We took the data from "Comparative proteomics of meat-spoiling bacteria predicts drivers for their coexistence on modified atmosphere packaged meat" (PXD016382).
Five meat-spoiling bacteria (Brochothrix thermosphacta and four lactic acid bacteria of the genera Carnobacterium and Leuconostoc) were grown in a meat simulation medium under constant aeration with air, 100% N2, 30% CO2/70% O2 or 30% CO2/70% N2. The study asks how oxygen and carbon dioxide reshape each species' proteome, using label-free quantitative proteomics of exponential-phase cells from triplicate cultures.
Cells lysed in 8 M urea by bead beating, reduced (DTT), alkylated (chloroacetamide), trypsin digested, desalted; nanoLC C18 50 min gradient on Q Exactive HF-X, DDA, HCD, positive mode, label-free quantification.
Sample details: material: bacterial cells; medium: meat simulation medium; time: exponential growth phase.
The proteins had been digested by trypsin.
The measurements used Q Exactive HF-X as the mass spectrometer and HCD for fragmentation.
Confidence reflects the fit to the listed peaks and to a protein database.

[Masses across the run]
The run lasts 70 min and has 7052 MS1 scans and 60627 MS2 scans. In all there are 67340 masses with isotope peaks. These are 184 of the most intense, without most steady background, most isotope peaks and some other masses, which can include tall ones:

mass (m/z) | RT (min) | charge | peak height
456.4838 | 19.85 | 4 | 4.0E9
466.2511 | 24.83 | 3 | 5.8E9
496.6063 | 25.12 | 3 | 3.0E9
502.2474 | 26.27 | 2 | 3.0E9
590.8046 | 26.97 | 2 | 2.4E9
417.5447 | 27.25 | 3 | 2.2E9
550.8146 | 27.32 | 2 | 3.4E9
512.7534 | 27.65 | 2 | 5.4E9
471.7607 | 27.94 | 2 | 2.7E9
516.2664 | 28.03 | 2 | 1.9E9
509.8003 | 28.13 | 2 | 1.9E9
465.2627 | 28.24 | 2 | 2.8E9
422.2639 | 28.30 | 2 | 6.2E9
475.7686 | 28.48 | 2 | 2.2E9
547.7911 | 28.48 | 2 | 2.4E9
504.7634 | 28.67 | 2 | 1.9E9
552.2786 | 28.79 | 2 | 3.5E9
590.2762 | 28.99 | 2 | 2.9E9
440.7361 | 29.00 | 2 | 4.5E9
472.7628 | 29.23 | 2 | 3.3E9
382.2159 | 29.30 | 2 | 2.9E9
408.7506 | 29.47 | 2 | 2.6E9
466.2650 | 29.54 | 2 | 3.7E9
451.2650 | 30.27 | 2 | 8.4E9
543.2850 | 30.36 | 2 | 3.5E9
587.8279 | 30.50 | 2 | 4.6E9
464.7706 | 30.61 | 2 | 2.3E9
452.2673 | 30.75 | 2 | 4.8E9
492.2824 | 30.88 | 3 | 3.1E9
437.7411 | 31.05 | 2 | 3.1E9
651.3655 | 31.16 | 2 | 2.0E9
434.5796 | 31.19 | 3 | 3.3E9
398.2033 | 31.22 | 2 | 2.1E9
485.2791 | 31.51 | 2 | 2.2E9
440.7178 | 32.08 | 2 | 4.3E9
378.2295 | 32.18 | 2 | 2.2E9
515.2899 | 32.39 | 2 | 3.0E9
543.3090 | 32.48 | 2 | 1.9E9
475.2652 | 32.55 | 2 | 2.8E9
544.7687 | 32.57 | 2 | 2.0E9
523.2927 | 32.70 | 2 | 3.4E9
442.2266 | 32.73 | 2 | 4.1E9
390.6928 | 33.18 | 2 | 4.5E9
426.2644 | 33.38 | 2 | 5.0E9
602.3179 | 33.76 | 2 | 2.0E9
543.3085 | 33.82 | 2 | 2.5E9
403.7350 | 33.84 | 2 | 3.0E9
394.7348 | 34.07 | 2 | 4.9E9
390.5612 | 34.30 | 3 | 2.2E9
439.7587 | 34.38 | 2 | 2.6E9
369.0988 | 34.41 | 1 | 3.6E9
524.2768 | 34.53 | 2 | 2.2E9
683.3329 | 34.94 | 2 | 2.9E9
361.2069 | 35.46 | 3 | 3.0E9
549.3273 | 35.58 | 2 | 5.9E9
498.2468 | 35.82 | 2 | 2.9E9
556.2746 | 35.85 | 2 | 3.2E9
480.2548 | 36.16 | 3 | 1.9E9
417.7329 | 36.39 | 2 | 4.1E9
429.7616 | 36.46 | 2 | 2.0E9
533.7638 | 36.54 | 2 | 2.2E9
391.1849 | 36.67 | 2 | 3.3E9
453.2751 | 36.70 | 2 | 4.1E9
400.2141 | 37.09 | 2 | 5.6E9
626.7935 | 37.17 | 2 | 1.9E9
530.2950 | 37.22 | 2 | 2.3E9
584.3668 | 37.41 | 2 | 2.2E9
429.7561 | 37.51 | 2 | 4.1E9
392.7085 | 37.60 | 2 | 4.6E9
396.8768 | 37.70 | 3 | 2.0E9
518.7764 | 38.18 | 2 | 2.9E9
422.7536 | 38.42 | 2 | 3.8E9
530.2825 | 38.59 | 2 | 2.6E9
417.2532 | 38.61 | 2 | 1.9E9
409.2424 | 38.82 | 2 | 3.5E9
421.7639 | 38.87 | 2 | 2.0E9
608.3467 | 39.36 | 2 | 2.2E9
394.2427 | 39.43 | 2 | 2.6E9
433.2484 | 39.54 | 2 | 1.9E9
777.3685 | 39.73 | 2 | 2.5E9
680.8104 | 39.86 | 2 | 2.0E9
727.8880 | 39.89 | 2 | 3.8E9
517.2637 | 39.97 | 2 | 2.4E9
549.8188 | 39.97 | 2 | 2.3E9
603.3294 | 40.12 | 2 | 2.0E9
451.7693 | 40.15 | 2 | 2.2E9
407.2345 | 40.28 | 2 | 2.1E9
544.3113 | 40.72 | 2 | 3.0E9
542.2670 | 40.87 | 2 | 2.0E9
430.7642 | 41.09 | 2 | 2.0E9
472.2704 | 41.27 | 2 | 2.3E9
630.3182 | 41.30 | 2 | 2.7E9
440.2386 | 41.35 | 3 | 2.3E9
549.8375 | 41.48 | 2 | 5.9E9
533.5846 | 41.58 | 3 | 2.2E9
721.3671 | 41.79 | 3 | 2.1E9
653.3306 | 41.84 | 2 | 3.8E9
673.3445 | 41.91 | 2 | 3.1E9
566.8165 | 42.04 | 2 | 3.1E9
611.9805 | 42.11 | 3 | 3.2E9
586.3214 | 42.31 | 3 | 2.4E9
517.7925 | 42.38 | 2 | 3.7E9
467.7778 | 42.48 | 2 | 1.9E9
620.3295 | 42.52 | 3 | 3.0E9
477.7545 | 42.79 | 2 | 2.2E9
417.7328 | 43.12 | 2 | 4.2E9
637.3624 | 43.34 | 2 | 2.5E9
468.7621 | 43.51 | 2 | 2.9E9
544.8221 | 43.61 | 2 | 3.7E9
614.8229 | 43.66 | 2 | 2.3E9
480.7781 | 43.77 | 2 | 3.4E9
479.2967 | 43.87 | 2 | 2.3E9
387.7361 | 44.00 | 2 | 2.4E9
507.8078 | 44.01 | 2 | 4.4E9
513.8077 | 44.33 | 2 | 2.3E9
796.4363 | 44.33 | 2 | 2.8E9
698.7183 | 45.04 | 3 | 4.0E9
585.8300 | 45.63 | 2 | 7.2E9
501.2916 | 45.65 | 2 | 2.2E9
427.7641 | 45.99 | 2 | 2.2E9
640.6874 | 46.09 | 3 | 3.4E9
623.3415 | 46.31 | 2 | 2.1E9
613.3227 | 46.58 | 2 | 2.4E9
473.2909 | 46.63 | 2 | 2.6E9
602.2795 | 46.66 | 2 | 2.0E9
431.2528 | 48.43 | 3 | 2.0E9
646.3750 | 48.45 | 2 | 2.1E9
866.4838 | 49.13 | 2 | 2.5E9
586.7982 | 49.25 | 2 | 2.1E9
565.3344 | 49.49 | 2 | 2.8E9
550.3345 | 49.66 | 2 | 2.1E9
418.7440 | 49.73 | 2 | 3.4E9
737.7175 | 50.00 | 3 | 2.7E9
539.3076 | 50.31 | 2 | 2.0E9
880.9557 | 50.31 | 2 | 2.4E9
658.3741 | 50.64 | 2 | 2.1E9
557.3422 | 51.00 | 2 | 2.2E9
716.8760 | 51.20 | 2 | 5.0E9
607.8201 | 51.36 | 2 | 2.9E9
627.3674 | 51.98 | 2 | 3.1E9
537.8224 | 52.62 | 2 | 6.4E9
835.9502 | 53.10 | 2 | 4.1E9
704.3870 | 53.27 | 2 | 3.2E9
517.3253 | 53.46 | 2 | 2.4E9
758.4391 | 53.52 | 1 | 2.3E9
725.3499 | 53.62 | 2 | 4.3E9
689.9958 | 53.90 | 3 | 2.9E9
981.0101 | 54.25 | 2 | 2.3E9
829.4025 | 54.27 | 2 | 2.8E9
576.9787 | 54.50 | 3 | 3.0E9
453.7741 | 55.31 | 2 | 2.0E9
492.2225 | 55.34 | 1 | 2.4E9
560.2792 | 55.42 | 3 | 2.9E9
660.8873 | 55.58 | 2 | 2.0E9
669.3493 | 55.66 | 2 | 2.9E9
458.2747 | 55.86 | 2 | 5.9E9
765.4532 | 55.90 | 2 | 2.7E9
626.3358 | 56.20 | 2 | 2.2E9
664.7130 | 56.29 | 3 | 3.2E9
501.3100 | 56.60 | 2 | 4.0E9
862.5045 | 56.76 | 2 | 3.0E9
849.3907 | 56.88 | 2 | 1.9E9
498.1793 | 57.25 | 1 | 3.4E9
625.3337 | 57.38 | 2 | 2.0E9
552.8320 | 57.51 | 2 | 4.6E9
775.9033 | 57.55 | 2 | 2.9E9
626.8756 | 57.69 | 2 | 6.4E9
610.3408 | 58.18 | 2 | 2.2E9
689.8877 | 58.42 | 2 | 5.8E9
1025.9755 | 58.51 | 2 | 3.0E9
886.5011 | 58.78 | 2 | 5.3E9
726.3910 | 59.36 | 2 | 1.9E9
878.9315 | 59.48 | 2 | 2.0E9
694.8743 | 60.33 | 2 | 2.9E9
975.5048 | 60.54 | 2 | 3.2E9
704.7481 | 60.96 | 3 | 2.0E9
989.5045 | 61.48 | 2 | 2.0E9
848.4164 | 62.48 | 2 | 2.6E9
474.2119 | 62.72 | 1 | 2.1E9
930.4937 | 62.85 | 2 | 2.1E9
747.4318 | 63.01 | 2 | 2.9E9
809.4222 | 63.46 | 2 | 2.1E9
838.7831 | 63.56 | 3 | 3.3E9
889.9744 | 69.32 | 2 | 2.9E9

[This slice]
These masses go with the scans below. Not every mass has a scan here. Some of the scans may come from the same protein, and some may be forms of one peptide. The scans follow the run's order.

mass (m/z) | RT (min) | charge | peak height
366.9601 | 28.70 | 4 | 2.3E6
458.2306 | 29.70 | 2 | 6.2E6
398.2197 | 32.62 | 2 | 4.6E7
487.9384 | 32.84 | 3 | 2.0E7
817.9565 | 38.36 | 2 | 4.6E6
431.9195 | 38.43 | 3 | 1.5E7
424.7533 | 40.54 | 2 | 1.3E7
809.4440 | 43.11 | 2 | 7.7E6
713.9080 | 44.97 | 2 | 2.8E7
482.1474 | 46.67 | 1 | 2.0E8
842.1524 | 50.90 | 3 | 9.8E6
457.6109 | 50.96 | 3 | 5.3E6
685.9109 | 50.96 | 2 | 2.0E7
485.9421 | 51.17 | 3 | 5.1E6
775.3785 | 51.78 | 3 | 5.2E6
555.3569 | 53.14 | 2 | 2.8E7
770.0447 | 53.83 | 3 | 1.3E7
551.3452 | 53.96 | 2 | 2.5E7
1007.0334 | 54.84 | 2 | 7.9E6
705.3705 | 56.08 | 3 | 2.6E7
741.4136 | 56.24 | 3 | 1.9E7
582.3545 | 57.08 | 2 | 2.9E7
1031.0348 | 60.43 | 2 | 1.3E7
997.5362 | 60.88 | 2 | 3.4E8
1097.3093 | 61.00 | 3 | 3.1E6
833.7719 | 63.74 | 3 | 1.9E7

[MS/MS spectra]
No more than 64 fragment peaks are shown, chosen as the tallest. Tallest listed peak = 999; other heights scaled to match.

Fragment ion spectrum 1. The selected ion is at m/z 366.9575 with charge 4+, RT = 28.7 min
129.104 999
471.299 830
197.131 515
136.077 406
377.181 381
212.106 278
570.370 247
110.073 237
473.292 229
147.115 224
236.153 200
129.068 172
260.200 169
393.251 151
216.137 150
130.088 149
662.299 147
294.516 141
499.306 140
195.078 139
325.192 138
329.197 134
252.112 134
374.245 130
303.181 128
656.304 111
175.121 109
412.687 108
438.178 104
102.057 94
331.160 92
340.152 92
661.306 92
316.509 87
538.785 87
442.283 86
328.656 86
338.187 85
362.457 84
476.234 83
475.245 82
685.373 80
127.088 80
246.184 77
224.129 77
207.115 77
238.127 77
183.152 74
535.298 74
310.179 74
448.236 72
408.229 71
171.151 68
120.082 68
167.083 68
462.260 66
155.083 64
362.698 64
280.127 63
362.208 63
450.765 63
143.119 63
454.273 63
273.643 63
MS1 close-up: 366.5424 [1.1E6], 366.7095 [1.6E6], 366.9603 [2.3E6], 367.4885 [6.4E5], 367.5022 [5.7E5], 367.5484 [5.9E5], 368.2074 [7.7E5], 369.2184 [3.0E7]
Candidate peptides:
1. QINHADSKVPNLK via the M+1 peak	80%
2. QIN[Deamidated]HADSKVPNLK	5%
Deamidation and a 13C precursor both add about 1 Da.
Peak assignments under the best match:
mz,ion
147.115,y(1) +K
260.200,y(2) +L
374.245,y(3) +N
471.299,y(4) +P
236.153,y(4)^2
570.370,y(5) +V
393.251,y(7)^2 +SK
450.765,y(8)^2 +D
408.229,y(11)^3 +NHA
129.104,y(1)-18
130.088,y(1)-17
454.273,y(4)-17
338.187,b(3)-18
475.245,b(4)-18
476.234,b(4)-17
238.127,b(4)-18^2
273.643,b(5)-18^2
662.299,b(6)-17
331.160,b(6)-18^2
362.208,prec-18^4
325.192,internal PNL
438.178,internal NHAD
110.073,immonium H
362.457,prec-18^4 13C

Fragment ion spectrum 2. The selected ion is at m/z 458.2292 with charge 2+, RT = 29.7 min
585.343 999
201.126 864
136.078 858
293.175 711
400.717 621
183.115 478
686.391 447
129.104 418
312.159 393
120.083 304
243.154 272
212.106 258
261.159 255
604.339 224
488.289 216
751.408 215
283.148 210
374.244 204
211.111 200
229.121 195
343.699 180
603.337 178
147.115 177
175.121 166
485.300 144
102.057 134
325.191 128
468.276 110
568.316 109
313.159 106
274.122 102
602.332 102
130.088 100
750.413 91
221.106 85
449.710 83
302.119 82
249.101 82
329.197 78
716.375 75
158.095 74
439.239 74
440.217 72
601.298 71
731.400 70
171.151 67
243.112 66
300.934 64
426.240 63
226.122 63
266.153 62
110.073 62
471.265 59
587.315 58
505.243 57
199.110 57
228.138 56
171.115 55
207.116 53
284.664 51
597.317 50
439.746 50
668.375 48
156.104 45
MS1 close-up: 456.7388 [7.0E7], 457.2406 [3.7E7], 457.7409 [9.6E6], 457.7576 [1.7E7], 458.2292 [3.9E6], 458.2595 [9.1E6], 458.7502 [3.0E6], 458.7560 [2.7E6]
Candidate peptides: none found

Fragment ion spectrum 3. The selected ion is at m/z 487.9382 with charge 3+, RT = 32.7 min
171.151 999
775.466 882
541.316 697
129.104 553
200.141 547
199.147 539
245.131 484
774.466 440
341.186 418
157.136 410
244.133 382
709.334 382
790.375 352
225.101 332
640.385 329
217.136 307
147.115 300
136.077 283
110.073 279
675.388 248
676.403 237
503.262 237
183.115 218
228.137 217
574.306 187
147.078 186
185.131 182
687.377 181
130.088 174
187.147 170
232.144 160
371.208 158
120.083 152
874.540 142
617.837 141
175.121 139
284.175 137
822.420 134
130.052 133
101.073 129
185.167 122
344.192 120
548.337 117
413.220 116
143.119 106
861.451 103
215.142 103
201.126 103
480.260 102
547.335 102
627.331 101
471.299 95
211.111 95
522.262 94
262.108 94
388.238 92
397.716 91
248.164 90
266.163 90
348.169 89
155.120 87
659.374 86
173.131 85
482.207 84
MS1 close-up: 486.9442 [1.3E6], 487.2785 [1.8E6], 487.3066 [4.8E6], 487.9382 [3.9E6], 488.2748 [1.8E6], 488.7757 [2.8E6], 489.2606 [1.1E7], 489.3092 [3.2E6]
Candidate peptides:
1. NLSHQEIVGLSHK	99%
Peak assignments:
mz,ion
147.115,y(1) +K
284.175,y(2) +H
371.208,y(3) +S
541.316,y(5) +GL
640.385,y(6) +V
617.837,y(11)^2
228.137,b(2) +NL
709.334,b(6)
822.420,b(7) +I
129.104,y(1)-18
130.088,y(1)-17
266.163,y(2)-18
211.111,b(2)-17
200.141,a(2)
482.207,internal SHQE
101.073,immonium Q
110.073,immonium H

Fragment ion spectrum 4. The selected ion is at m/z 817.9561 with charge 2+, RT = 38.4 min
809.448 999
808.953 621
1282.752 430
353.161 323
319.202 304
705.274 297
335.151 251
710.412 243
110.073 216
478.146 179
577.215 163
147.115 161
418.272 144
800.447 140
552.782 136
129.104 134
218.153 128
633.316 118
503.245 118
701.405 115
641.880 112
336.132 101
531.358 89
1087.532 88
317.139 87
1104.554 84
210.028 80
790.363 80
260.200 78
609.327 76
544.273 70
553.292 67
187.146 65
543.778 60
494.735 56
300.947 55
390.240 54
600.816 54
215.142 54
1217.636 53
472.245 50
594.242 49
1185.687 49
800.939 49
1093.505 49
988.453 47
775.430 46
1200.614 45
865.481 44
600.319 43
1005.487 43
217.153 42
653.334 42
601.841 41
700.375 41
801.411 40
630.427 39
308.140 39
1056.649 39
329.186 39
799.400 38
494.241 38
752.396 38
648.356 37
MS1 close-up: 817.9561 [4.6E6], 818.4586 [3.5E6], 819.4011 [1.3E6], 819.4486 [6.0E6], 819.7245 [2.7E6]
Candidate peptides:
1. QSHPEQANIVIVTAK	99%
Peak assignments:
mz,ion
147.115,y(1) +K
218.153,y(2) +A
319.202,y(3) +T
418.272,y(4) +V
531.358,y(5) +I
630.427,y(6) +V
1056.649,y(10)
1185.687,y(11) +E
1282.752,y(12) +P
641.880,y(12)^2
710.412,y(13)^2 +H
353.161,b(3) +QSH
1005.487,b(9)
503.245,b(9)^2
1104.554,b(10) +V
552.782,b(10)^2
1217.636,b(11) +I
609.327,b(11)^2
129.104,y(1)-18
701.405,y(13)-18^2
335.151,b(3)-18
336.132,b(3)-17
988.453,b(9)-17
494.241,b(9)-18^2
494.735,b(9)-17^2
1087.532,b(10)-17
543.778,b(10)-18^2
544.273,b(10)-17^2
1200.614,b(11)-17
600.319,b(11)-18^2
600.816,b(11)-17^2
700.375,b(13)-18^2
808.953,prec-18^2
809.448,prec-17^2
653.334,internal PEQANI
110.073,immonium H

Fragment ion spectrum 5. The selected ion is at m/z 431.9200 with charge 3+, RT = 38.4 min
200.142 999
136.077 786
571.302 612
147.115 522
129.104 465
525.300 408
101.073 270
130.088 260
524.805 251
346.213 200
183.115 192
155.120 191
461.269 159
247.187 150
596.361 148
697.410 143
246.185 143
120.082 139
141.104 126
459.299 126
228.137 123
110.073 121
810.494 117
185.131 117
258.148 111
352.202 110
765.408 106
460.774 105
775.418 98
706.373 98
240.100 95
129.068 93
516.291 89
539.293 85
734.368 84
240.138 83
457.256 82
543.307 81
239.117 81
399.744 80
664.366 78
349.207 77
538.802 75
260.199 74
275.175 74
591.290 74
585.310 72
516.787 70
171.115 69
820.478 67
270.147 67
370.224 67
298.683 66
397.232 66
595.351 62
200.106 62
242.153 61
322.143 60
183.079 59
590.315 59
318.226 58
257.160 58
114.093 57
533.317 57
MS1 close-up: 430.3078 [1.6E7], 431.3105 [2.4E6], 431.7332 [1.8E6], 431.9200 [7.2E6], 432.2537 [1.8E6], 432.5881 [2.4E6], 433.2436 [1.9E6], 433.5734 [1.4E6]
Candidate peptides:
1. NIQQLTHIAQK	99%
Peak assignments:
mz,ion
147.115,y(1) +K
275.175,y(2) +Q
346.213,y(3) +A
459.299,y(4) +I
596.361,y(5) +H
298.683,y(5)^2
697.410,y(6) +T
349.207,y(6)^2
810.494,y(7) +L
228.137,b(2) +NI
129.104,y(1)-18
130.088,y(1)-17
258.148,y(2)-17
460.774,y(8)-18^2
461.269,y(8)-17^2
524.805,y(9)-18^2
525.300,y(9)-17^2
200.142,a(2)
185.131,internal IA
200.106,internal AQ
239.117,internal TH
242.153,internal IQ
352.202,internal LTH
101.073,immonium Q
110.073,immonium H

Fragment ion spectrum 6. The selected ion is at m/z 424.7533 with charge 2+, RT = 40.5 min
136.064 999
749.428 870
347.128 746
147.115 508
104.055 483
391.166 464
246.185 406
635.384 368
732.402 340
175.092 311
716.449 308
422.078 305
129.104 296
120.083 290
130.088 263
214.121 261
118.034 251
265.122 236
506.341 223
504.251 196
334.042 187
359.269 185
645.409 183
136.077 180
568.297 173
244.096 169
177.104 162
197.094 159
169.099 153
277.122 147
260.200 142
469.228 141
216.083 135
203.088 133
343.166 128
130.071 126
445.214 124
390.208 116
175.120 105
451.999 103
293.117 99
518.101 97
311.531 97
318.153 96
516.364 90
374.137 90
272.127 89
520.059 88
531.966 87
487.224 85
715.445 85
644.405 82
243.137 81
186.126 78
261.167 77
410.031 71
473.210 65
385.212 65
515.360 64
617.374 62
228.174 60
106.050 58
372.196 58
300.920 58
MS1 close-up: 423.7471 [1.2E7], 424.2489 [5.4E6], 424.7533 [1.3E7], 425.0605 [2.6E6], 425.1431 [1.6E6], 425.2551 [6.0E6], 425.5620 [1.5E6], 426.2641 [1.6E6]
Candidate peptides:
1. VNEFIVK	99%
Peak assignments:
mz,ion
147.115,y(1) +K
246.185,y(2) +V
359.269,y(3) +I
506.341,y(4) +F
635.384,y(5) +E
749.428,y(6) +N
214.121,b(2) +VN
343.166,b(3) +E
129.104,y(1)-18
130.088,y(1)-17
228.174,y(2)-18
617.374,y(5)-18
732.402,y(6)-17
197.094,b(2)-17
473.210,b(4)-17
186.126,a(2)
372.196,internal EFI-18
390.208,internal EFI
391.166,internal NEF
504.251,internal NEFI
120.083,immonium F

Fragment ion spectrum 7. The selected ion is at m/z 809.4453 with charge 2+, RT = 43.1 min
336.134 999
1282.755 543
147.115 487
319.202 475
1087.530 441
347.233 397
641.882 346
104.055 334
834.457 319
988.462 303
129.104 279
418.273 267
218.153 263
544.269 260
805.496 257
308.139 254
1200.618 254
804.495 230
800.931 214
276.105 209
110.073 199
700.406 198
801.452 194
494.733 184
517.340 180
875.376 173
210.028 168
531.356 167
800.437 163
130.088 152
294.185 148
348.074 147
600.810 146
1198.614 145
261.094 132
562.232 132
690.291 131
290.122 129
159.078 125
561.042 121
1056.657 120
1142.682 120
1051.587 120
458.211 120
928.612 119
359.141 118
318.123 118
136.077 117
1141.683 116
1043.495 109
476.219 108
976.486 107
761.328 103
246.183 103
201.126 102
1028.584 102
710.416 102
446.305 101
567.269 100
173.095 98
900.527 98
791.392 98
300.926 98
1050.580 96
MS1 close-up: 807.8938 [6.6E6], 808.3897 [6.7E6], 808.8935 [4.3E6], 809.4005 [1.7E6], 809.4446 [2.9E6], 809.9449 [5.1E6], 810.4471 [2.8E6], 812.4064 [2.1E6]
Against scan 4, the neutral mass is about 17.02 Da lighter. The peaks in common include scan 4's y(2), y(3), y(4), y(5), y(10), y(12), y(12)^2 and y(13)^2. Shifted by that mass, divided by the ion's charge: that scan's b(3) to 336.134, b(9) to 988.462, b(9)^2 to 494.733, b(10) to 1087.530, b(10)^2 to 544.269.
Candidate peptides:
1. [Gln->pyro-Glu]-QSHPEQANIVIVTAK	99%
Peak assignments:
mz,ion
147.115,y(1) +K
218.153,y(2) +A
319.202,y(3) +T
418.273,y(4) +V
531.356,y(5) +I
1056.657,y(10)
1282.755,y(12) +PE
641.882,y(12)^2
710.416,y(13)^2 +H
336.134,b(3) +[Gln->pyro-Glu]-QSH
562.232,b(5) +PE
690.291,b(6) +Q
761.328,b(7) +A
875.376,b(8) +N
988.462,b(9) +I
494.733,b(9)^2
1087.530,b(10) +V
544.269,b(10)^2
1200.618,b(11) +I
600.810,b(11)^2
129.104,y(1)-18
130.088,y(1)-17
201.126,y(2)-17
318.123,b(3)-18
308.139,a(3)
800.437,prec-18^2
800.931,prec-17^2
173.095,internal TA
110.073,immonium H
Probable co-eluting peptide: SAMEM[Oxidation]NMSTVAVTVK (2+), giving b(2) 159.078, y(2) 246.183, b(3) 290.122, y(3) 347.233, y(4) 446.305, y(5) 517.340, y(8) 804.495

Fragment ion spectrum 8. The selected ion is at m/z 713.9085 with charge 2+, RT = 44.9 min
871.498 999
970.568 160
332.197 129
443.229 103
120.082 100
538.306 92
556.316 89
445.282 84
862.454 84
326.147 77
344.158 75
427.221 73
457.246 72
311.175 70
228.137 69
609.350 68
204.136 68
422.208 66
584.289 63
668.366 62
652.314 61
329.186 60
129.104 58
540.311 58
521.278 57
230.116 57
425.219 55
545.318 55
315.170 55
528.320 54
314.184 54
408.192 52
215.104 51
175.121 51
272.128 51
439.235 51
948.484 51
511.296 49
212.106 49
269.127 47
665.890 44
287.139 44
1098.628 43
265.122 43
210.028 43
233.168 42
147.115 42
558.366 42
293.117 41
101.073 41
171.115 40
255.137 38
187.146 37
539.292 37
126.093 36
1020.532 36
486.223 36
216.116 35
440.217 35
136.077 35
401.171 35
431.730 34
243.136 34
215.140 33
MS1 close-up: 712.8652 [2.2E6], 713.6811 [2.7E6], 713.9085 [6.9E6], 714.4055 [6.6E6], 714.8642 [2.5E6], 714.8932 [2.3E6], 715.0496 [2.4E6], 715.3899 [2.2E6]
Candidate peptides:
1. IGGTQVPSELIQGK	99%
Peak assignments:
mz,ion
147.115,y(1) +K
204.136,y(2) +G
332.197,y(3) +Q
445.282,y(4) +I
558.366,y(5) +L
871.498,y(8) +PSE
970.568,y(9) +V
1098.628,y(10) +Q
171.115,b(2) +IG
228.137,b(3) +G
329.186,b(4) +T
457.246,b(5) +Q
556.316,b(6) +V
129.104,y(1)-18
314.184,y(3)-18
315.170,y(3)-17
311.175,b(4)-18
439.235,b(5)-18
440.217,b(5)-17
538.306,b(6)-18
539.292,b(6)-17
528.320,a(6)
212.106,internal TQ-18
215.140,internal EL-28
230.116,internal TQ
243.136,internal EL
269.127,internal GTQ-18
287.139,internal GTQ
344.158,internal GGTQ
427.221,internal PSEL
540.311,internal PSELI
668.366,internal PSELIQ
101.073,immonium Q

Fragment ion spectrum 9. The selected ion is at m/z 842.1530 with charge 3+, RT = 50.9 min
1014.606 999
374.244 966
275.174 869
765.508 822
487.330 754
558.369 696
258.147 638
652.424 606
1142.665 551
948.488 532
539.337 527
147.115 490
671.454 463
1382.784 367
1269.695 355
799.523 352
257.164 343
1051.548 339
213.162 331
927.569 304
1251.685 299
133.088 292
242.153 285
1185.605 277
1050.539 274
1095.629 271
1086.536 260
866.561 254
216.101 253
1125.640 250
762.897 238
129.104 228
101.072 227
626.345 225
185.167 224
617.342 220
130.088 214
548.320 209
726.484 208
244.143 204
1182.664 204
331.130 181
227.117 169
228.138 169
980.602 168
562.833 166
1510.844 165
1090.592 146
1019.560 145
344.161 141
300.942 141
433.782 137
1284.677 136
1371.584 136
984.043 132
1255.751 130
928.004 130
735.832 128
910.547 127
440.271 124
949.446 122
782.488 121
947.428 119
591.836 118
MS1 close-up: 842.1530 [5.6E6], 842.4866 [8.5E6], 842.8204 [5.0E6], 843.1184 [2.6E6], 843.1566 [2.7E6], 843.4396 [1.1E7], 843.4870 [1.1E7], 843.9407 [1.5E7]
Candidate peptides:
1. SRPVVLLTNDSSLQSQQLALVQK	99%
Peak assignments:
mz,ion
147.115,y(1) +K
275.174,y(2) +Q
374.244,y(3) +V
487.330,y(4) +L
558.369,y(5) +A
671.454,y(6) +L
927.569,y(8) +QQ
1014.606,y(9) +S
1142.665,y(10) +Q
1255.751,y(11) +L
244.143,b(2) +SR
440.271,b(4) +PV
539.337,b(5) +V
652.424,b(6) +L
765.508,b(7) +L
866.561,b(8) +T
433.782,b(8)^2
980.602,b(9) +N
1095.629,b(10) +D
548.320,b(10)^2
1182.664,b(11) +S
591.836,b(11)^2
1269.695,b(12) +S
1382.784,b(13) +L
1510.844,b(14) +Q
984.043,b(18)^2
1019.560,b(19)^2 +A
1125.640,b(21)^2 +LV
129.104,y(1)-18
130.088,y(1)-17
257.164,y(2)-18
258.147,y(2)-17
782.488,y(7)-17
910.547,y(8)-17
562.833,y(10)-18^2
928.004,y(17)-18^2
227.117,b(2)-17
1251.685,b(12)-18
626.345,b(12)-18^2
185.167,internal VL-28
213.162,internal VL
216.101,internal TN
228.138,internal VQ
242.153,internal LQ
331.130,internal TND
344.161,internal QSQ
101.072,immonium Q

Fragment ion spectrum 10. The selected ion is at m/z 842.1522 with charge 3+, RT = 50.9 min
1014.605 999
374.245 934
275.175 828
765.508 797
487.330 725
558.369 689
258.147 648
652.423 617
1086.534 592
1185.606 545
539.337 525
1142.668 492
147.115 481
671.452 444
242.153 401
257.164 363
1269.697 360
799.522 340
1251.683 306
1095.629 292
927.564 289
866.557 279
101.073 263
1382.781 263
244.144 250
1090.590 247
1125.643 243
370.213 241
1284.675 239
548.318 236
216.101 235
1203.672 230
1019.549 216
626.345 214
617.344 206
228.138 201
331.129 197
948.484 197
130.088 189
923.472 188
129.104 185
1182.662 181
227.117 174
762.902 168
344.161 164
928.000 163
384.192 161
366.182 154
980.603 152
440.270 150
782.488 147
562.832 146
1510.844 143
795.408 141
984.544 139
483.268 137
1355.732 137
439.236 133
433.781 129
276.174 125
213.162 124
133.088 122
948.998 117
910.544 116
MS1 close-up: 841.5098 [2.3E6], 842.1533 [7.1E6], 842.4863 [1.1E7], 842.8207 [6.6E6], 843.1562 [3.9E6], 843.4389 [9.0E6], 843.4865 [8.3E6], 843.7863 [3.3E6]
Same precursor as scan 9 and at about the same time. The peaks in common include that scan's y(1), y(2), y(3), y(4), y(5), y(6), y(9) and y(10).
Candidate peptides:
1. SRPVVLLTNDSSLQSQQLALVQK	99%
Peak assignments:
mz,ion
147.115,y(1) +K
275.175,y(2) +Q
374.245,y(3) +V
487.330,y(4) +L
558.369,y(5) +A
671.452,y(6) +L
1014.605,y(9) +SQQ
1142.668,y(10) +Q
244.144,b(2) +SR
440.270,b(4) +PV
539.337,b(5) +V
652.423,b(6) +L
765.508,b(7) +L
866.557,b(8) +T
433.781,b(8)^2
980.603,b(9) +N
1095.629,b(10) +D
548.318,b(10)^2
1182.662,b(11) +S
1269.697,b(12) +S
1382.781,b(13) +L
1510.844,b(14) +Q
1125.643,b(21)^2
129.104,y(1)-18
130.088,y(1)-17
257.164,y(2)-18
258.147,y(2)-17
782.488,y(7)-17
910.544,y(8)-17
562.832,y(10)-18^2
227.117,b(2)-17
1251.683,b(12)-18
626.345,b(12)-18^2
213.162,internal VL
216.101,internal TN
228.138,internal VQ
242.153,internal LQ
331.129,internal TND
344.161,internal QSQ
370.213,internal QQL
101.073,immonium Q

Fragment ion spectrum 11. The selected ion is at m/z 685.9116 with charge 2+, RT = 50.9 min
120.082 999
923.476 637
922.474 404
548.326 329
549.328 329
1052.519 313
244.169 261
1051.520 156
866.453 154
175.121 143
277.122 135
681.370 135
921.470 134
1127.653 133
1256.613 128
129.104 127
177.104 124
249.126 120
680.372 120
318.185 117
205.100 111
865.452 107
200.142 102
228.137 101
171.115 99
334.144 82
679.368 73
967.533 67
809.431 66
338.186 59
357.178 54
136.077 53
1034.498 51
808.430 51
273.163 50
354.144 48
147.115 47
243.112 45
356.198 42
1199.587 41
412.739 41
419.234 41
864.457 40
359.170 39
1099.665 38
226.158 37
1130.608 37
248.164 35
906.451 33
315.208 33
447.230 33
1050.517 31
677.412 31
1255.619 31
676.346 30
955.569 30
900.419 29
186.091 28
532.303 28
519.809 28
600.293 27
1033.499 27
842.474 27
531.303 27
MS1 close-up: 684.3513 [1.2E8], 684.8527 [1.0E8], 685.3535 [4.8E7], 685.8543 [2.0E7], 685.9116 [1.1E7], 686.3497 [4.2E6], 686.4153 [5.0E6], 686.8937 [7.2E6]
Candidate peptides:
1. RSDGILTVLTAPK	90%
Peak assignments:
mz,ion
147.115,y(1) +K
244.169,y(2) +P
315.208,y(3) +A
359.170,b(3) +RSD
842.474,b(8)
955.569,b(9) +L
1127.653,b(11) +TA
129.104,y(1)-18
226.158,y(2)-18
412.739,b(8)-18^2
519.809,b(10)-18^2
1099.665,a(11)
Probable co-eluting peptide: LGFEGGQMPLYR (2+), giving b(2) 171.115, y(1) 175.121, b(3) 318.185, y(2) 338.186, b(4) 447.230, y(4) 548.326, y(5) 679.368, y(8) 921.470, y(9) 1050.517

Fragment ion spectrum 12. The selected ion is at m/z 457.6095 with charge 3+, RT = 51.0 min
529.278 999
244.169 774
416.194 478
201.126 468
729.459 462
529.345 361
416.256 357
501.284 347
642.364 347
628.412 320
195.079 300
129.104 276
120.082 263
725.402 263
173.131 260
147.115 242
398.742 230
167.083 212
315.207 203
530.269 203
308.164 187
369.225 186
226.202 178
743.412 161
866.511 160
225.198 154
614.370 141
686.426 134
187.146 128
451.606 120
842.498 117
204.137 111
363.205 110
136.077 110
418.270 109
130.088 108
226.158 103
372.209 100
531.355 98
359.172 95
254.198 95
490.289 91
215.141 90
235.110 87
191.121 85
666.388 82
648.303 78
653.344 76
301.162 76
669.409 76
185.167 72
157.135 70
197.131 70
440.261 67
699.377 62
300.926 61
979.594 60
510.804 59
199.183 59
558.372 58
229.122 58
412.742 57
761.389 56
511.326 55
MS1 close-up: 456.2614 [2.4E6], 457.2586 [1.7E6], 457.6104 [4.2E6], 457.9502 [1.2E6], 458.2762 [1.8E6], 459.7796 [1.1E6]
The same neutral mass as scan 11, at another charge and at about the same time. The peaks in common include that scan's b(3), y(1), y(2) and y(3).
Candidate peptides:
1. RSDGILTVLTAPK	99%
Peak assignments:
mz,ion
147.115,y(1) +K
244.169,y(2) +P
315.207,y(3) +A
416.256,y(4) +T
529.345,y(5) +L
628.412,y(6) +V
729.459,y(7) +T
359.172,b(3) +RSD
416.194,b(4) +G
529.278,b(5) +I
642.364,b(6) +L
743.412,b(7) +T
372.209,b(7)^2
129.104,y(1)-18
130.088,y(1)-17
226.158,y(2)-18
511.326,y(5)-18
725.402,b(7)-18
363.205,b(7)-18^2
412.742,b(8)-18^2
501.284,a(5)
614.370,a(6)
451.606,prec-18^3
173.131,internal TV-28
187.146,internal LT-28
197.131,internal LT-18
201.126,internal TV
215.141,internal LT

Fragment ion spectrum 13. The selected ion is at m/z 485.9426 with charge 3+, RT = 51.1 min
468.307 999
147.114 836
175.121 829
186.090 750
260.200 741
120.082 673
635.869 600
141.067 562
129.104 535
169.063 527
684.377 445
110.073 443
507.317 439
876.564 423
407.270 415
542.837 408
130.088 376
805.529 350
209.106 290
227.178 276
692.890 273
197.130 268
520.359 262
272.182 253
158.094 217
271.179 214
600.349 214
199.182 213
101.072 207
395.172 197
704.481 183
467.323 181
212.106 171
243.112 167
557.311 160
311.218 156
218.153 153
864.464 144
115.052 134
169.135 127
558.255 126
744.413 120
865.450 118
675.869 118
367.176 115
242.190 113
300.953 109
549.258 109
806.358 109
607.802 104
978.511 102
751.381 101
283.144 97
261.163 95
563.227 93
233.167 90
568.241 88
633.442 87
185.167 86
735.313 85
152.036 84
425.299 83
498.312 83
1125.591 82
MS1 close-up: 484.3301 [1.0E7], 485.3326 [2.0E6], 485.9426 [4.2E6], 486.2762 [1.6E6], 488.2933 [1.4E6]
Candidate peptides:
1. ANADAHATALLFLK	99%
Peak assignments:
mz,ion
147.114,y(1) +K
260.200,y(2) +L
407.270,y(3) +F
520.359,y(4) +L
633.442,y(5) +L
704.481,y(6) +A
805.529,y(7) +T
876.564,y(8) +A
507.317,y(9)^2 +H
542.837,y(10)^2 +A
600.349,y(11)^2 +D
635.869,y(12)^2 +A
692.890,y(13)^2 +N
186.090,b(2) +AN
129.104,y(1)-18
130.088,y(1)-17
242.190,y(2)-18
498.312,y(9)-18^2
684.377,y(13)-17^2
169.063,b(2)-17
563.227,b(6)-17
735.313,b(8)-17
806.358,b(9)-17
158.094,a(2)
199.182,internal LL-28
209.106,internal AH
227.178,internal LL
233.167,internal LF-28
261.163,internal LF
395.172,internal ADAH
110.073,immonium H
120.082,immonium F

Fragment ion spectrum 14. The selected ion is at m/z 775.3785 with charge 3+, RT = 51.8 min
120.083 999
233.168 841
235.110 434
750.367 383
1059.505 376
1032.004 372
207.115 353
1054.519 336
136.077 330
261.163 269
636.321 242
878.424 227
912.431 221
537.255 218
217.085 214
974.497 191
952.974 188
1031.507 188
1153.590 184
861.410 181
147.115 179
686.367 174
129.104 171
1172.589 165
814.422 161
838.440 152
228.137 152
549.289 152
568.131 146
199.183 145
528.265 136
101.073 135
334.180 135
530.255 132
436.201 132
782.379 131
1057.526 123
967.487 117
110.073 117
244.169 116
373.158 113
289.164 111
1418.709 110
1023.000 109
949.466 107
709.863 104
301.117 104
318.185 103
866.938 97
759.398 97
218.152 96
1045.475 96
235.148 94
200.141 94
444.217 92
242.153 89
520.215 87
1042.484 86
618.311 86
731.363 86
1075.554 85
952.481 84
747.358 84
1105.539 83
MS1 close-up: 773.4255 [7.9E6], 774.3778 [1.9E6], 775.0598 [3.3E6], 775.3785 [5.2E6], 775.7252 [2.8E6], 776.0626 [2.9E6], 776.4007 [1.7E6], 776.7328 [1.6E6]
Candidate peptides:
1. AYVFGHWLTANDAQNSLM[Oxidation]NR	99%
Peak assignments:
mz,ion
289.164,y(2) +NR
436.201,y(3) +M[Oxidation]
549.289,y(4) +L
636.321,y(5) +S
750.367,y(6) +N
878.424,y(7) +Q
949.466,y(8) +A
235.110,b(2) +AY
334.180,b(3) +V
861.410,b(7)
974.497,b(8) +L
1075.554,b(9) +T
618.311,y(5)-18
686.367,y(6)-64
814.422,y(7)-64
1057.526,b(9)-18
207.115,a(2)
301.117,internal AND
101.073,immonium Q
110.073,immonium H
120.083,immonium F
136.077,immonium Y
Probable co-eluting peptide: YHVQPATDFIVSETQYDIAK (3+), giving y(1) 147.115, y(2) 218.152, b(4) 528.265, y(7) 838.440, b(8) 912.431, y(8) 967.487, y(9) 1054.519, b(9) 1059.505, y(10) 1153.590, b(10) 1172.589

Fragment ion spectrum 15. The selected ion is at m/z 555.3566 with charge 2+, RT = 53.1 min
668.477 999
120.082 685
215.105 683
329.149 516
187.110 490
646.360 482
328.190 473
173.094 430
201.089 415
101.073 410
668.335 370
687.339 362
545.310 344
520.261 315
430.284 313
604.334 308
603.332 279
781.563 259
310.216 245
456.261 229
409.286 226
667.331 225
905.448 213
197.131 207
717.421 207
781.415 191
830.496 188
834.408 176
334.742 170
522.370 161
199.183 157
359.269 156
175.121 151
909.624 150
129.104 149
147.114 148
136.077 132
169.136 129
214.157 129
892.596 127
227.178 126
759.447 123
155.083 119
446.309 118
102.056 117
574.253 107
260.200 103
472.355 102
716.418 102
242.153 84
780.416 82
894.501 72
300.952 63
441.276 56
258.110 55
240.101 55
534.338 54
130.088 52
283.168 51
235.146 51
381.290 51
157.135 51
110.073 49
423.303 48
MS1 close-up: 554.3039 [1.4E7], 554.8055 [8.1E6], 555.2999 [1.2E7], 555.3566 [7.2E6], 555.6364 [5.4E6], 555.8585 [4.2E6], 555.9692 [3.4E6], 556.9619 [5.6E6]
Candidate peptides:
1. AEQLPVIVLK	99%
Peak assignments:
mz,ion
147.114,y(1) +K
260.200,y(2) +L
359.269,y(3) +V
472.355,y(4) +I
668.477,y(6) +PV
334.742,y(6)^2
781.563,y(7) +L
909.624,y(8) +Q
201.089,b(2) +AE
329.149,b(3) +Q
129.104,y(1)-18
130.088,y(1)-17
892.596,y(8)-17
173.094,a(2)
310.216,internal LPV
409.286,internal PVIV
423.303,internal LPVI
522.370,internal PVIVL
101.073,immonium Q
102.056,immonium E
Probable co-eluting peptide: DVLLFPTM[Oxidation]R (2+), giving y(1) 175.121, b(2) 215.105, b(3) 328.190, b(4) 441.276, y(4) 520.261, y(5) 667.331, y(6) 780.416

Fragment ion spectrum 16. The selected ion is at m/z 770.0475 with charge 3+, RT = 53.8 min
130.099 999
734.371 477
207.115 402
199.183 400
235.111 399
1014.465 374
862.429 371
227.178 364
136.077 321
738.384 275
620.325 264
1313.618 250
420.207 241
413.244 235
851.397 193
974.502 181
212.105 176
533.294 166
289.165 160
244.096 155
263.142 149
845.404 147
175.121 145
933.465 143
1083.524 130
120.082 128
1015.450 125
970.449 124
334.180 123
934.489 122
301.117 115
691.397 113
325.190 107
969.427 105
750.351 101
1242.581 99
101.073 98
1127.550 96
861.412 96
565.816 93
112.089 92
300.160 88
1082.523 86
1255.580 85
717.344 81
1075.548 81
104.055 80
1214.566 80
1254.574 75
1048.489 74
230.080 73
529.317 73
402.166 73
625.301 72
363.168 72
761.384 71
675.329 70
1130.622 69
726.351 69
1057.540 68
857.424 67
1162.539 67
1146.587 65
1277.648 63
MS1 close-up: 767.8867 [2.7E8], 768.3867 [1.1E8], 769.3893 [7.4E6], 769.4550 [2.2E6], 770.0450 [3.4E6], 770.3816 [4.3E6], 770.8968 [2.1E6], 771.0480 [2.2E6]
Compared with scan 14, this peptide measures about 15.99 Da lighter. The peaks in common include that scan's b(2), b(3), b(7), b(8), b(9) and y(2). Shifted by that mass: scan 14's y(3) to 420.207, y(4) to 533.294, y(5) to 620.325, y(6) to 734.371, y(7) to 862.429.
Candidate peptides:
1. AYVFGHWLTANDAQNSLMNR	99%
Peak assignments:
mz,ion
175.121,y(1) +R
289.165,y(2) +N
420.207,y(3) +M
533.294,y(4) +L
620.325,y(5) +S
734.371,y(6) +N
862.429,y(7) +Q
933.465,y(8) +A
1048.489,y(9) +D
1162.539,y(10) +N
235.111,b(2) +AY
334.180,b(3) +V
675.329,b(6) +FGH
861.412,b(7) +W
974.502,b(8) +L
1075.548,b(9) +T
1146.587,b(10) +A
717.344,y(6)-17
845.404,y(7)-17
1057.540,b(9)-18
207.115,a(2)
230.080,internal ND
263.142,internal YV
301.117,internal AND
402.166,internal TAND
101.073,immonium Q
104.055,immonium M
112.089,immonium R-17
120.082,immonium F
136.077,immonium Y

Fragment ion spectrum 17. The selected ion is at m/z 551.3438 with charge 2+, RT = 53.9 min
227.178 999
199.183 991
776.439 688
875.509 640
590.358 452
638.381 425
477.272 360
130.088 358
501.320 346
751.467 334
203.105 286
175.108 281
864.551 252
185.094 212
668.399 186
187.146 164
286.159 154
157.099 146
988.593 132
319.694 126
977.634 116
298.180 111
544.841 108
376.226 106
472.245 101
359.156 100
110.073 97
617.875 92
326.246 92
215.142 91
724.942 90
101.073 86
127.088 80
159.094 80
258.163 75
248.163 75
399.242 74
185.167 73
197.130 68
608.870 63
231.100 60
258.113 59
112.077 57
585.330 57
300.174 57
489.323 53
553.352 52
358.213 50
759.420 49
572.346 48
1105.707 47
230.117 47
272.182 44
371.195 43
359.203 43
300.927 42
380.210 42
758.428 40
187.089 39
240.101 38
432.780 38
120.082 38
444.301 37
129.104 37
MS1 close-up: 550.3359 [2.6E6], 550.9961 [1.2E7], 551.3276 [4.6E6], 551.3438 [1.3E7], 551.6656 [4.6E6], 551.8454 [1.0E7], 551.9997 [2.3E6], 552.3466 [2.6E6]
Candidate peptides:
1. ILVWLTQTK	99%
Peak assignments:
mz,ion
248.163,y(2) +TK
376.226,y(3) +Q
477.272,y(4) +T
590.358,y(5) +L
776.439,y(6) +W
875.509,y(7) +V
988.593,y(8) +L
227.178,b(2) +IL
326.246,b(3) +V
129.104,y(1)-18
130.088,y(1)-17
358.213,y(3)-18
572.346,y(5)-18
758.428,y(6)-18
380.210,y(6)-17^2
199.183,a(2)
187.146,internal LT-28
197.130,internal LT-18
215.142,internal LT
230.117,internal TQ
258.163,internal VW-28
286.159,internal VW
300.174,internal WL
399.242,internal LVW
101.073,immonium Q
159.094,immonium W
Probable co-eluting peptide: TTLTEQLLLHGGVIR (3+), giving b(2) 203.105, y(4) 444.301, y(5) 501.320, y(6) 638.381, y(7) 751.467, y(8) 864.551, y(9) 977.634

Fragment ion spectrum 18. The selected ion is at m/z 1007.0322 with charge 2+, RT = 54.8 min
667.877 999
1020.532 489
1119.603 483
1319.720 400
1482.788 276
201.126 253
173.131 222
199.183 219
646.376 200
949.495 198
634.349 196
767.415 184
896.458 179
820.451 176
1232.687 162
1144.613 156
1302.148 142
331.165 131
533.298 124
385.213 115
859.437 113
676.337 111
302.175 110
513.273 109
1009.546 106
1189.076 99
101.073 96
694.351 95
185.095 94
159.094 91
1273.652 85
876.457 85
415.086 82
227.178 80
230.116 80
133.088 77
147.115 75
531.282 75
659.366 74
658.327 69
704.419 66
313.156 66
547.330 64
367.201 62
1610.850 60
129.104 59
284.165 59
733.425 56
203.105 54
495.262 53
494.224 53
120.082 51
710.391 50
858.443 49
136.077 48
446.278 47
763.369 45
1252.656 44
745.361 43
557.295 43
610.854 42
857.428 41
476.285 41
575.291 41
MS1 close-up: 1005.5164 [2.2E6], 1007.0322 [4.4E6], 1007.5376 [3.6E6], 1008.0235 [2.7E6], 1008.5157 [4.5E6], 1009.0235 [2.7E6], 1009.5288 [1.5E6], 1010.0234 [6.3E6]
Candidate peptides:
1. TVTTQYSIVAESVTGSLEK	99%
Peak assignments:
mz,ion
147.115,y(1) +K
533.298,y(5)
634.349,y(6) +T
733.425,y(7) +V
820.451,y(8) +S
949.495,y(9) +E
1020.532,y(10) +A
1119.603,y(11) +V
1232.687,y(12) +I
1319.720,y(13) +S
1482.788,y(14) +Y
1610.850,y(15) +Q
201.126,b(2) +TV
302.175,b(3) +T
531.282,b(5) +TQ
694.351,b(6) +Y
129.104,y(1)-18
284.165,b(3)-18
385.213,b(4)-18
513.273,b(5)-18
676.337,b(6)-18
763.369,b(7)-18
876.457,b(8)-18
173.131,a(2)
185.095,internal TT-18
203.105,internal TT
230.116,internal TQ
313.156,internal TTQ-18
331.165,internal TTQ
101.073,immonium Q
136.077,immonium Y

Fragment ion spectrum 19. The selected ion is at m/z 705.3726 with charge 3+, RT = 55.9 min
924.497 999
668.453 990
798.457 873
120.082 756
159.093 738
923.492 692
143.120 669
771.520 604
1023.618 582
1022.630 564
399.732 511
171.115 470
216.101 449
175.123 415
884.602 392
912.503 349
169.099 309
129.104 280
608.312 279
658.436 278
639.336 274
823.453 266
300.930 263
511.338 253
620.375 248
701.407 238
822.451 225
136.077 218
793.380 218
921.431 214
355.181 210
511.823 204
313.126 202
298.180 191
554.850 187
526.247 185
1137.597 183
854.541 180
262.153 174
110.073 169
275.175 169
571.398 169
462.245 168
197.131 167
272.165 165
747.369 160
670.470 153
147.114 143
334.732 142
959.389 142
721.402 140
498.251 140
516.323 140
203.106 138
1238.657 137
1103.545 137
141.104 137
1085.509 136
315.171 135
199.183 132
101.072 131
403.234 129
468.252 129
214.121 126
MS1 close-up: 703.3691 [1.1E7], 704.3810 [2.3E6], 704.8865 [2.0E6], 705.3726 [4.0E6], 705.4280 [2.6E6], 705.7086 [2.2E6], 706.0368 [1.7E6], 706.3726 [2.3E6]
Candidate peptides:
1. QIVDHFESFVNPGQLIDR	90%
Peak assignments:
mz,ion
175.123,y(1) +R
403.234,y(3) +ID
516.323,y(4) +L
701.407,y(6) +GQ
798.457,y(7) +P
399.732,y(7)^2
912.503,y(8) +N
1103.545,b(9)
1085.509,b(9)-18
101.072,a(1)
110.073,immonium H
120.082,immonium F
Probable co-eluting peptide: GITNVTTIFADGAK (2+), giving y(1) 147.114, b(2) 171.115, b(3) 272.165, y(3) 275.175, y(6) 608.312, y(7) 721.402, y(8) 822.451, y(9) 923.492

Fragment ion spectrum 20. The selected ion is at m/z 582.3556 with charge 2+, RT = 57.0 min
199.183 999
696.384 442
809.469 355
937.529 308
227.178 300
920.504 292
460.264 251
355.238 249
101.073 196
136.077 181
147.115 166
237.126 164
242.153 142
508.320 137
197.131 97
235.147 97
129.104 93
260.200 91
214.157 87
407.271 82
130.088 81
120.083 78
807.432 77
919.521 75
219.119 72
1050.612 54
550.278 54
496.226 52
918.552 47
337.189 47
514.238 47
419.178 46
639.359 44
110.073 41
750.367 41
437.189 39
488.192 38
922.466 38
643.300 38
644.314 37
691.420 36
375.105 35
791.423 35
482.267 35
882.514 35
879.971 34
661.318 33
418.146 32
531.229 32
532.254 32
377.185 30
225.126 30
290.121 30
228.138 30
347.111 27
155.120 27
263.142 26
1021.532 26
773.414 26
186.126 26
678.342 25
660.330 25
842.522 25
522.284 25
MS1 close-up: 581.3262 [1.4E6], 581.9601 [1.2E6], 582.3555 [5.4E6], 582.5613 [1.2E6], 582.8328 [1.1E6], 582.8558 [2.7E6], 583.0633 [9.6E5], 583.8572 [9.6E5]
Candidate peptides:
1. IIQIGMTFIK	99%
Peak assignments:
mz,ion
147.115,y(1) +K
260.200,y(2) +I
407.271,y(3) +F
508.320,y(4) +T
639.359,y(5) +M
696.384,y(6) +G
809.469,y(7) +I
937.529,y(8) +Q
1050.612,y(9) +I
227.178,b(2) +II
355.238,b(3) +Q
129.104,y(1)-18
130.088,y(1)-17
919.521,y(8)-18
920.504,y(8)-17
460.264,y(8)-18^2
199.183,a(2)
214.157,internal IQ-28
242.153,internal IQ
290.121,internal GMT
437.189,internal GMTF
101.073,immonium Q
120.083,immonium F

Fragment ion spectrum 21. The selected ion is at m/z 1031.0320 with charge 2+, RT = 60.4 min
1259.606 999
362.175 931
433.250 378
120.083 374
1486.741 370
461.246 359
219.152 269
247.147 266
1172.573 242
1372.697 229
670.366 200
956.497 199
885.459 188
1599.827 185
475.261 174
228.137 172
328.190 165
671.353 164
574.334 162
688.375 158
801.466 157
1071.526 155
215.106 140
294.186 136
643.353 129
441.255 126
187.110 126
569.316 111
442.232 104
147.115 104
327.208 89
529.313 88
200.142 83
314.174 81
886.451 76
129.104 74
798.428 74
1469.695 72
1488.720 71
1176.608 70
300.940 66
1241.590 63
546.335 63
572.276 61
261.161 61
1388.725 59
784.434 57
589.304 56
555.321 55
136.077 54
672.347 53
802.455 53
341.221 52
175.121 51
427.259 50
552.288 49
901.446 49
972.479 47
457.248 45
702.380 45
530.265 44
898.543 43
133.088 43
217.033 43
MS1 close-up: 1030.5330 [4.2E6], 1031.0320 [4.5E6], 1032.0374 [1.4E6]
Candidate peptides:
1. FVDVLNISTDASQTQFFK via the M+1 peak	99%
Peak assignments:
mz,ion
147.115,y(1) +K
294.186,y(2) +F
441.255,y(3) +F
569.316,y(4) +Q
670.366,y(5) +T
798.428,y(6) +Q
885.459,y(7) +S
956.497,y(8) +A
1071.526,y(9) +D
1172.573,y(10) +T
1259.606,y(11) +S
1372.697,y(12) +I
1486.741,y(13) +N
1599.827,y(14) +L
247.147,b(2) +FV
362.175,b(3) +D
461.246,b(4) +V
574.334,b(5) +L
688.375,b(6) +N
801.466,b(7) +I
129.104,y(1)-18
552.288,y(4)-17
1241.590,y(11)-18
671.353,b(6)-17
784.434,b(7)-17
219.152,a(2)
433.250,a(4)
546.335,a(5)
187.110,internal VD-28
200.142,internal LN-28
215.106,internal VD
228.137,internal LN
314.174,internal VDV
327.208,internal VLN
328.190,internal DVL
341.221,internal LNI
427.259,internal VDVL
120.083,immonium F

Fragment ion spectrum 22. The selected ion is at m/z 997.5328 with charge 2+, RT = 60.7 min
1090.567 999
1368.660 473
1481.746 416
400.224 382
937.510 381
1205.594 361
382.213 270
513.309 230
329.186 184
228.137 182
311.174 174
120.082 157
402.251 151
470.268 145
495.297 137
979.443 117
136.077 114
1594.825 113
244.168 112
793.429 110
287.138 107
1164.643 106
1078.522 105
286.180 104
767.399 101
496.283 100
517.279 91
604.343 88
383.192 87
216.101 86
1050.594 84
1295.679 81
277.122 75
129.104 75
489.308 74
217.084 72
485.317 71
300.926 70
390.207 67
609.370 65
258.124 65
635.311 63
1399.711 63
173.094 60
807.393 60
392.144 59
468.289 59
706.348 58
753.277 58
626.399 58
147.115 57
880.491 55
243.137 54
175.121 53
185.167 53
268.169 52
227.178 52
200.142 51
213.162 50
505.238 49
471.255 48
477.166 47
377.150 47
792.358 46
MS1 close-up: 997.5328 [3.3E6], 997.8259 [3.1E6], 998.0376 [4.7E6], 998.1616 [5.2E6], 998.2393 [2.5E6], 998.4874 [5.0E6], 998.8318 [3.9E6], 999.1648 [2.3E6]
Candidate peptides:
1. LNTAILYDPAEYIDLNR	98%
Peak assignments:
mz,ion
175.121,y(1) +R
402.251,y(3) +LN
517.279,y(4) +D
793.429,y(6) +YI
1090.567,y(9) +PAE
1205.594,y(10) +D
1368.660,y(11) +Y
1481.746,y(12) +L
1594.825,y(13) +I
228.137,b(2) +LN
329.186,b(3) +T
400.224,b(4) +A
513.309,b(5) +I
626.399,b(6) +L
311.174,b(3)-18
382.213,b(4)-18
495.297,b(5)-18
496.283,b(5)-17
609.370,b(6)-17
200.142,a(2)
485.317,a(5)
173.094,internal TA
216.101,internal NT
227.178,internal IL
268.169,internal TAI-18
286.180,internal TAI
287.138,internal NTA
136.077,immonium Y

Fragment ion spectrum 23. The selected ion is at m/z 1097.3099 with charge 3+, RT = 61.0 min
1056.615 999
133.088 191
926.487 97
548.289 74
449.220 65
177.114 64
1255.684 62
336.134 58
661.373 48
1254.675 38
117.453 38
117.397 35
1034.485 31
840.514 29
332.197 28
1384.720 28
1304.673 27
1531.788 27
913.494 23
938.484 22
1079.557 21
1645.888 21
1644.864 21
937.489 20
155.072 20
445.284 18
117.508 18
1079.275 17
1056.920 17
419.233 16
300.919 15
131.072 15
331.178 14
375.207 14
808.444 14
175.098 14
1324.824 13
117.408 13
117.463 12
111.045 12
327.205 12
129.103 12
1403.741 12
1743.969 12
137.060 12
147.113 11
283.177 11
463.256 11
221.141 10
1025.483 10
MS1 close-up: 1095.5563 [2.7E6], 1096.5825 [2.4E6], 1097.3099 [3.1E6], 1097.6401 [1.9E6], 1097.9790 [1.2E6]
Candidate peptides:
1. IERLLTIMAHLTDIIKIGGTQVPSELIQGK via the M+2 peak	50%
2. IERLLTIMAHLTDIIKIGGTQ[Deamidated]VPSELIQGK via the M+1 peak	5%
Deamidation and a 13C precursor both add about 1 Da.
Peak assignments under the best match:
mz,ion
147.113,y(1) +K
332.197,y(3) +QG
445.284,y(4) +I
129.103,y(1)-18

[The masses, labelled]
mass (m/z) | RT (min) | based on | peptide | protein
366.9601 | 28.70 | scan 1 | QINHADSKVPNLK via the M+1 peak (uncertain) | DNA polymerase III polC-type (A0AB35G0L3)
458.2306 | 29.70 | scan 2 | unknown | -
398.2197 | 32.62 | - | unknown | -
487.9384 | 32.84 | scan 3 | NLSHQEIVGLSHK | DNA polymerase III polC-type (A0AB35G0L3)
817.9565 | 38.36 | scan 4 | QSHPEQANIVIVTAK | DNA polymerase III polC-type (A0AB35G0L3)
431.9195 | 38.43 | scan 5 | NIQQLTHIAQK | DNA polymerase III polC-type (A0AB35G0L3)
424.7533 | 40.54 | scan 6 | VNEFIVK | DNA polymerase III polC-type (A0AB35G0L3)
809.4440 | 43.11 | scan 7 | [Gln->pyro-Glu]-QSHPEQANIVIVTAK | DNA polymerase III polC-type (A0AB35G0L3)
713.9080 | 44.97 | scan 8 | IGGTQVPSELIQGK | DNA polymerase III polC-type (A0AB35G0L3)
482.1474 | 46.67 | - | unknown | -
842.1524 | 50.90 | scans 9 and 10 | SRPVVLLTNDSSLQSQQLALVQK | DNA polymerase III polC-type (A0AB35G0L3)
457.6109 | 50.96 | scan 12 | RSDGILTVLTAPK | DNA polymerase III polC-type (A0AB35G0L3)
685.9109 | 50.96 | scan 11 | RSDGILTVLTAPK | DNA polymerase III polC-type (A0AB35G0L3)
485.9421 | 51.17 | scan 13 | ANADAHATALLFLK | DNA polymerase III polC-type (A0AB35G0L3)
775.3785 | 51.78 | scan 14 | AYVFGHWLTANDAQNSLM[Oxidation]NR | DNA polymerase III polC-type (A0AB35G0L3)
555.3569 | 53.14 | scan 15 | AEQLPVIVLK | DNA polymerase III polC-type (A0AB35G0L3)
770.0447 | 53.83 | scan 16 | AYVFGHWLTANDAQNSLMNR | DNA polymerase III polC-type (A0AB35G0L3)
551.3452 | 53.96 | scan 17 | ILVWLTQTK | DNA polymerase III polC-type (A0AB35G0L3)
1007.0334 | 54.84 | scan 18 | TVTTQYSIVAESVTGSLEK | DNA polymerase III polC-type (A0AB35G0L3)
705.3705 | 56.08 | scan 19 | QIVDHFESFVNPGQLIDR | DNA polymerase III polC-type (A0AB35G0L3)
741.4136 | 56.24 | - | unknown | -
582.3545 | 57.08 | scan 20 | IIQIGMTFIK | DNA polymerase III polC-type (A0AB35G0L3)
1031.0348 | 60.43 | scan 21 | FVDVLNISTDASQTQFFK via the M+1 peak | DNA polymerase III polC-type (A0AB35G0L3)
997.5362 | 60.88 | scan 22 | LNTAILYDPAEYIDLNR | DNA polymerase III polC-type (A0AB35G0L3)
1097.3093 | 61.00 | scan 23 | IERLLTIMAHLTDIIKIGGTQVPSELIQGK via the M+2 peak (only a guess) | DNA polymerase III polC-type (A0AB35G0L3), if the peptide is right
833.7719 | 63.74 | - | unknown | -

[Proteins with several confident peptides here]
- Scans 1, 3, 4, 5, 6, 7, 8, 9, 10, 11, 12, 13, 14, 15, 16, 17, 18, 19, 20, 21 and 22: 17 peptides of DNA polymerase III polC-type (KII88_07480, A0AB35G0L3). These scans cover residues 25-34, 37-65, 153-166, 171-180, 243-282, 299-321, 330-364, 367-375, 474-486, 504-516, 534-547, 681-699 and 703-717 of its 801 residues. Scan 23 may belong here too.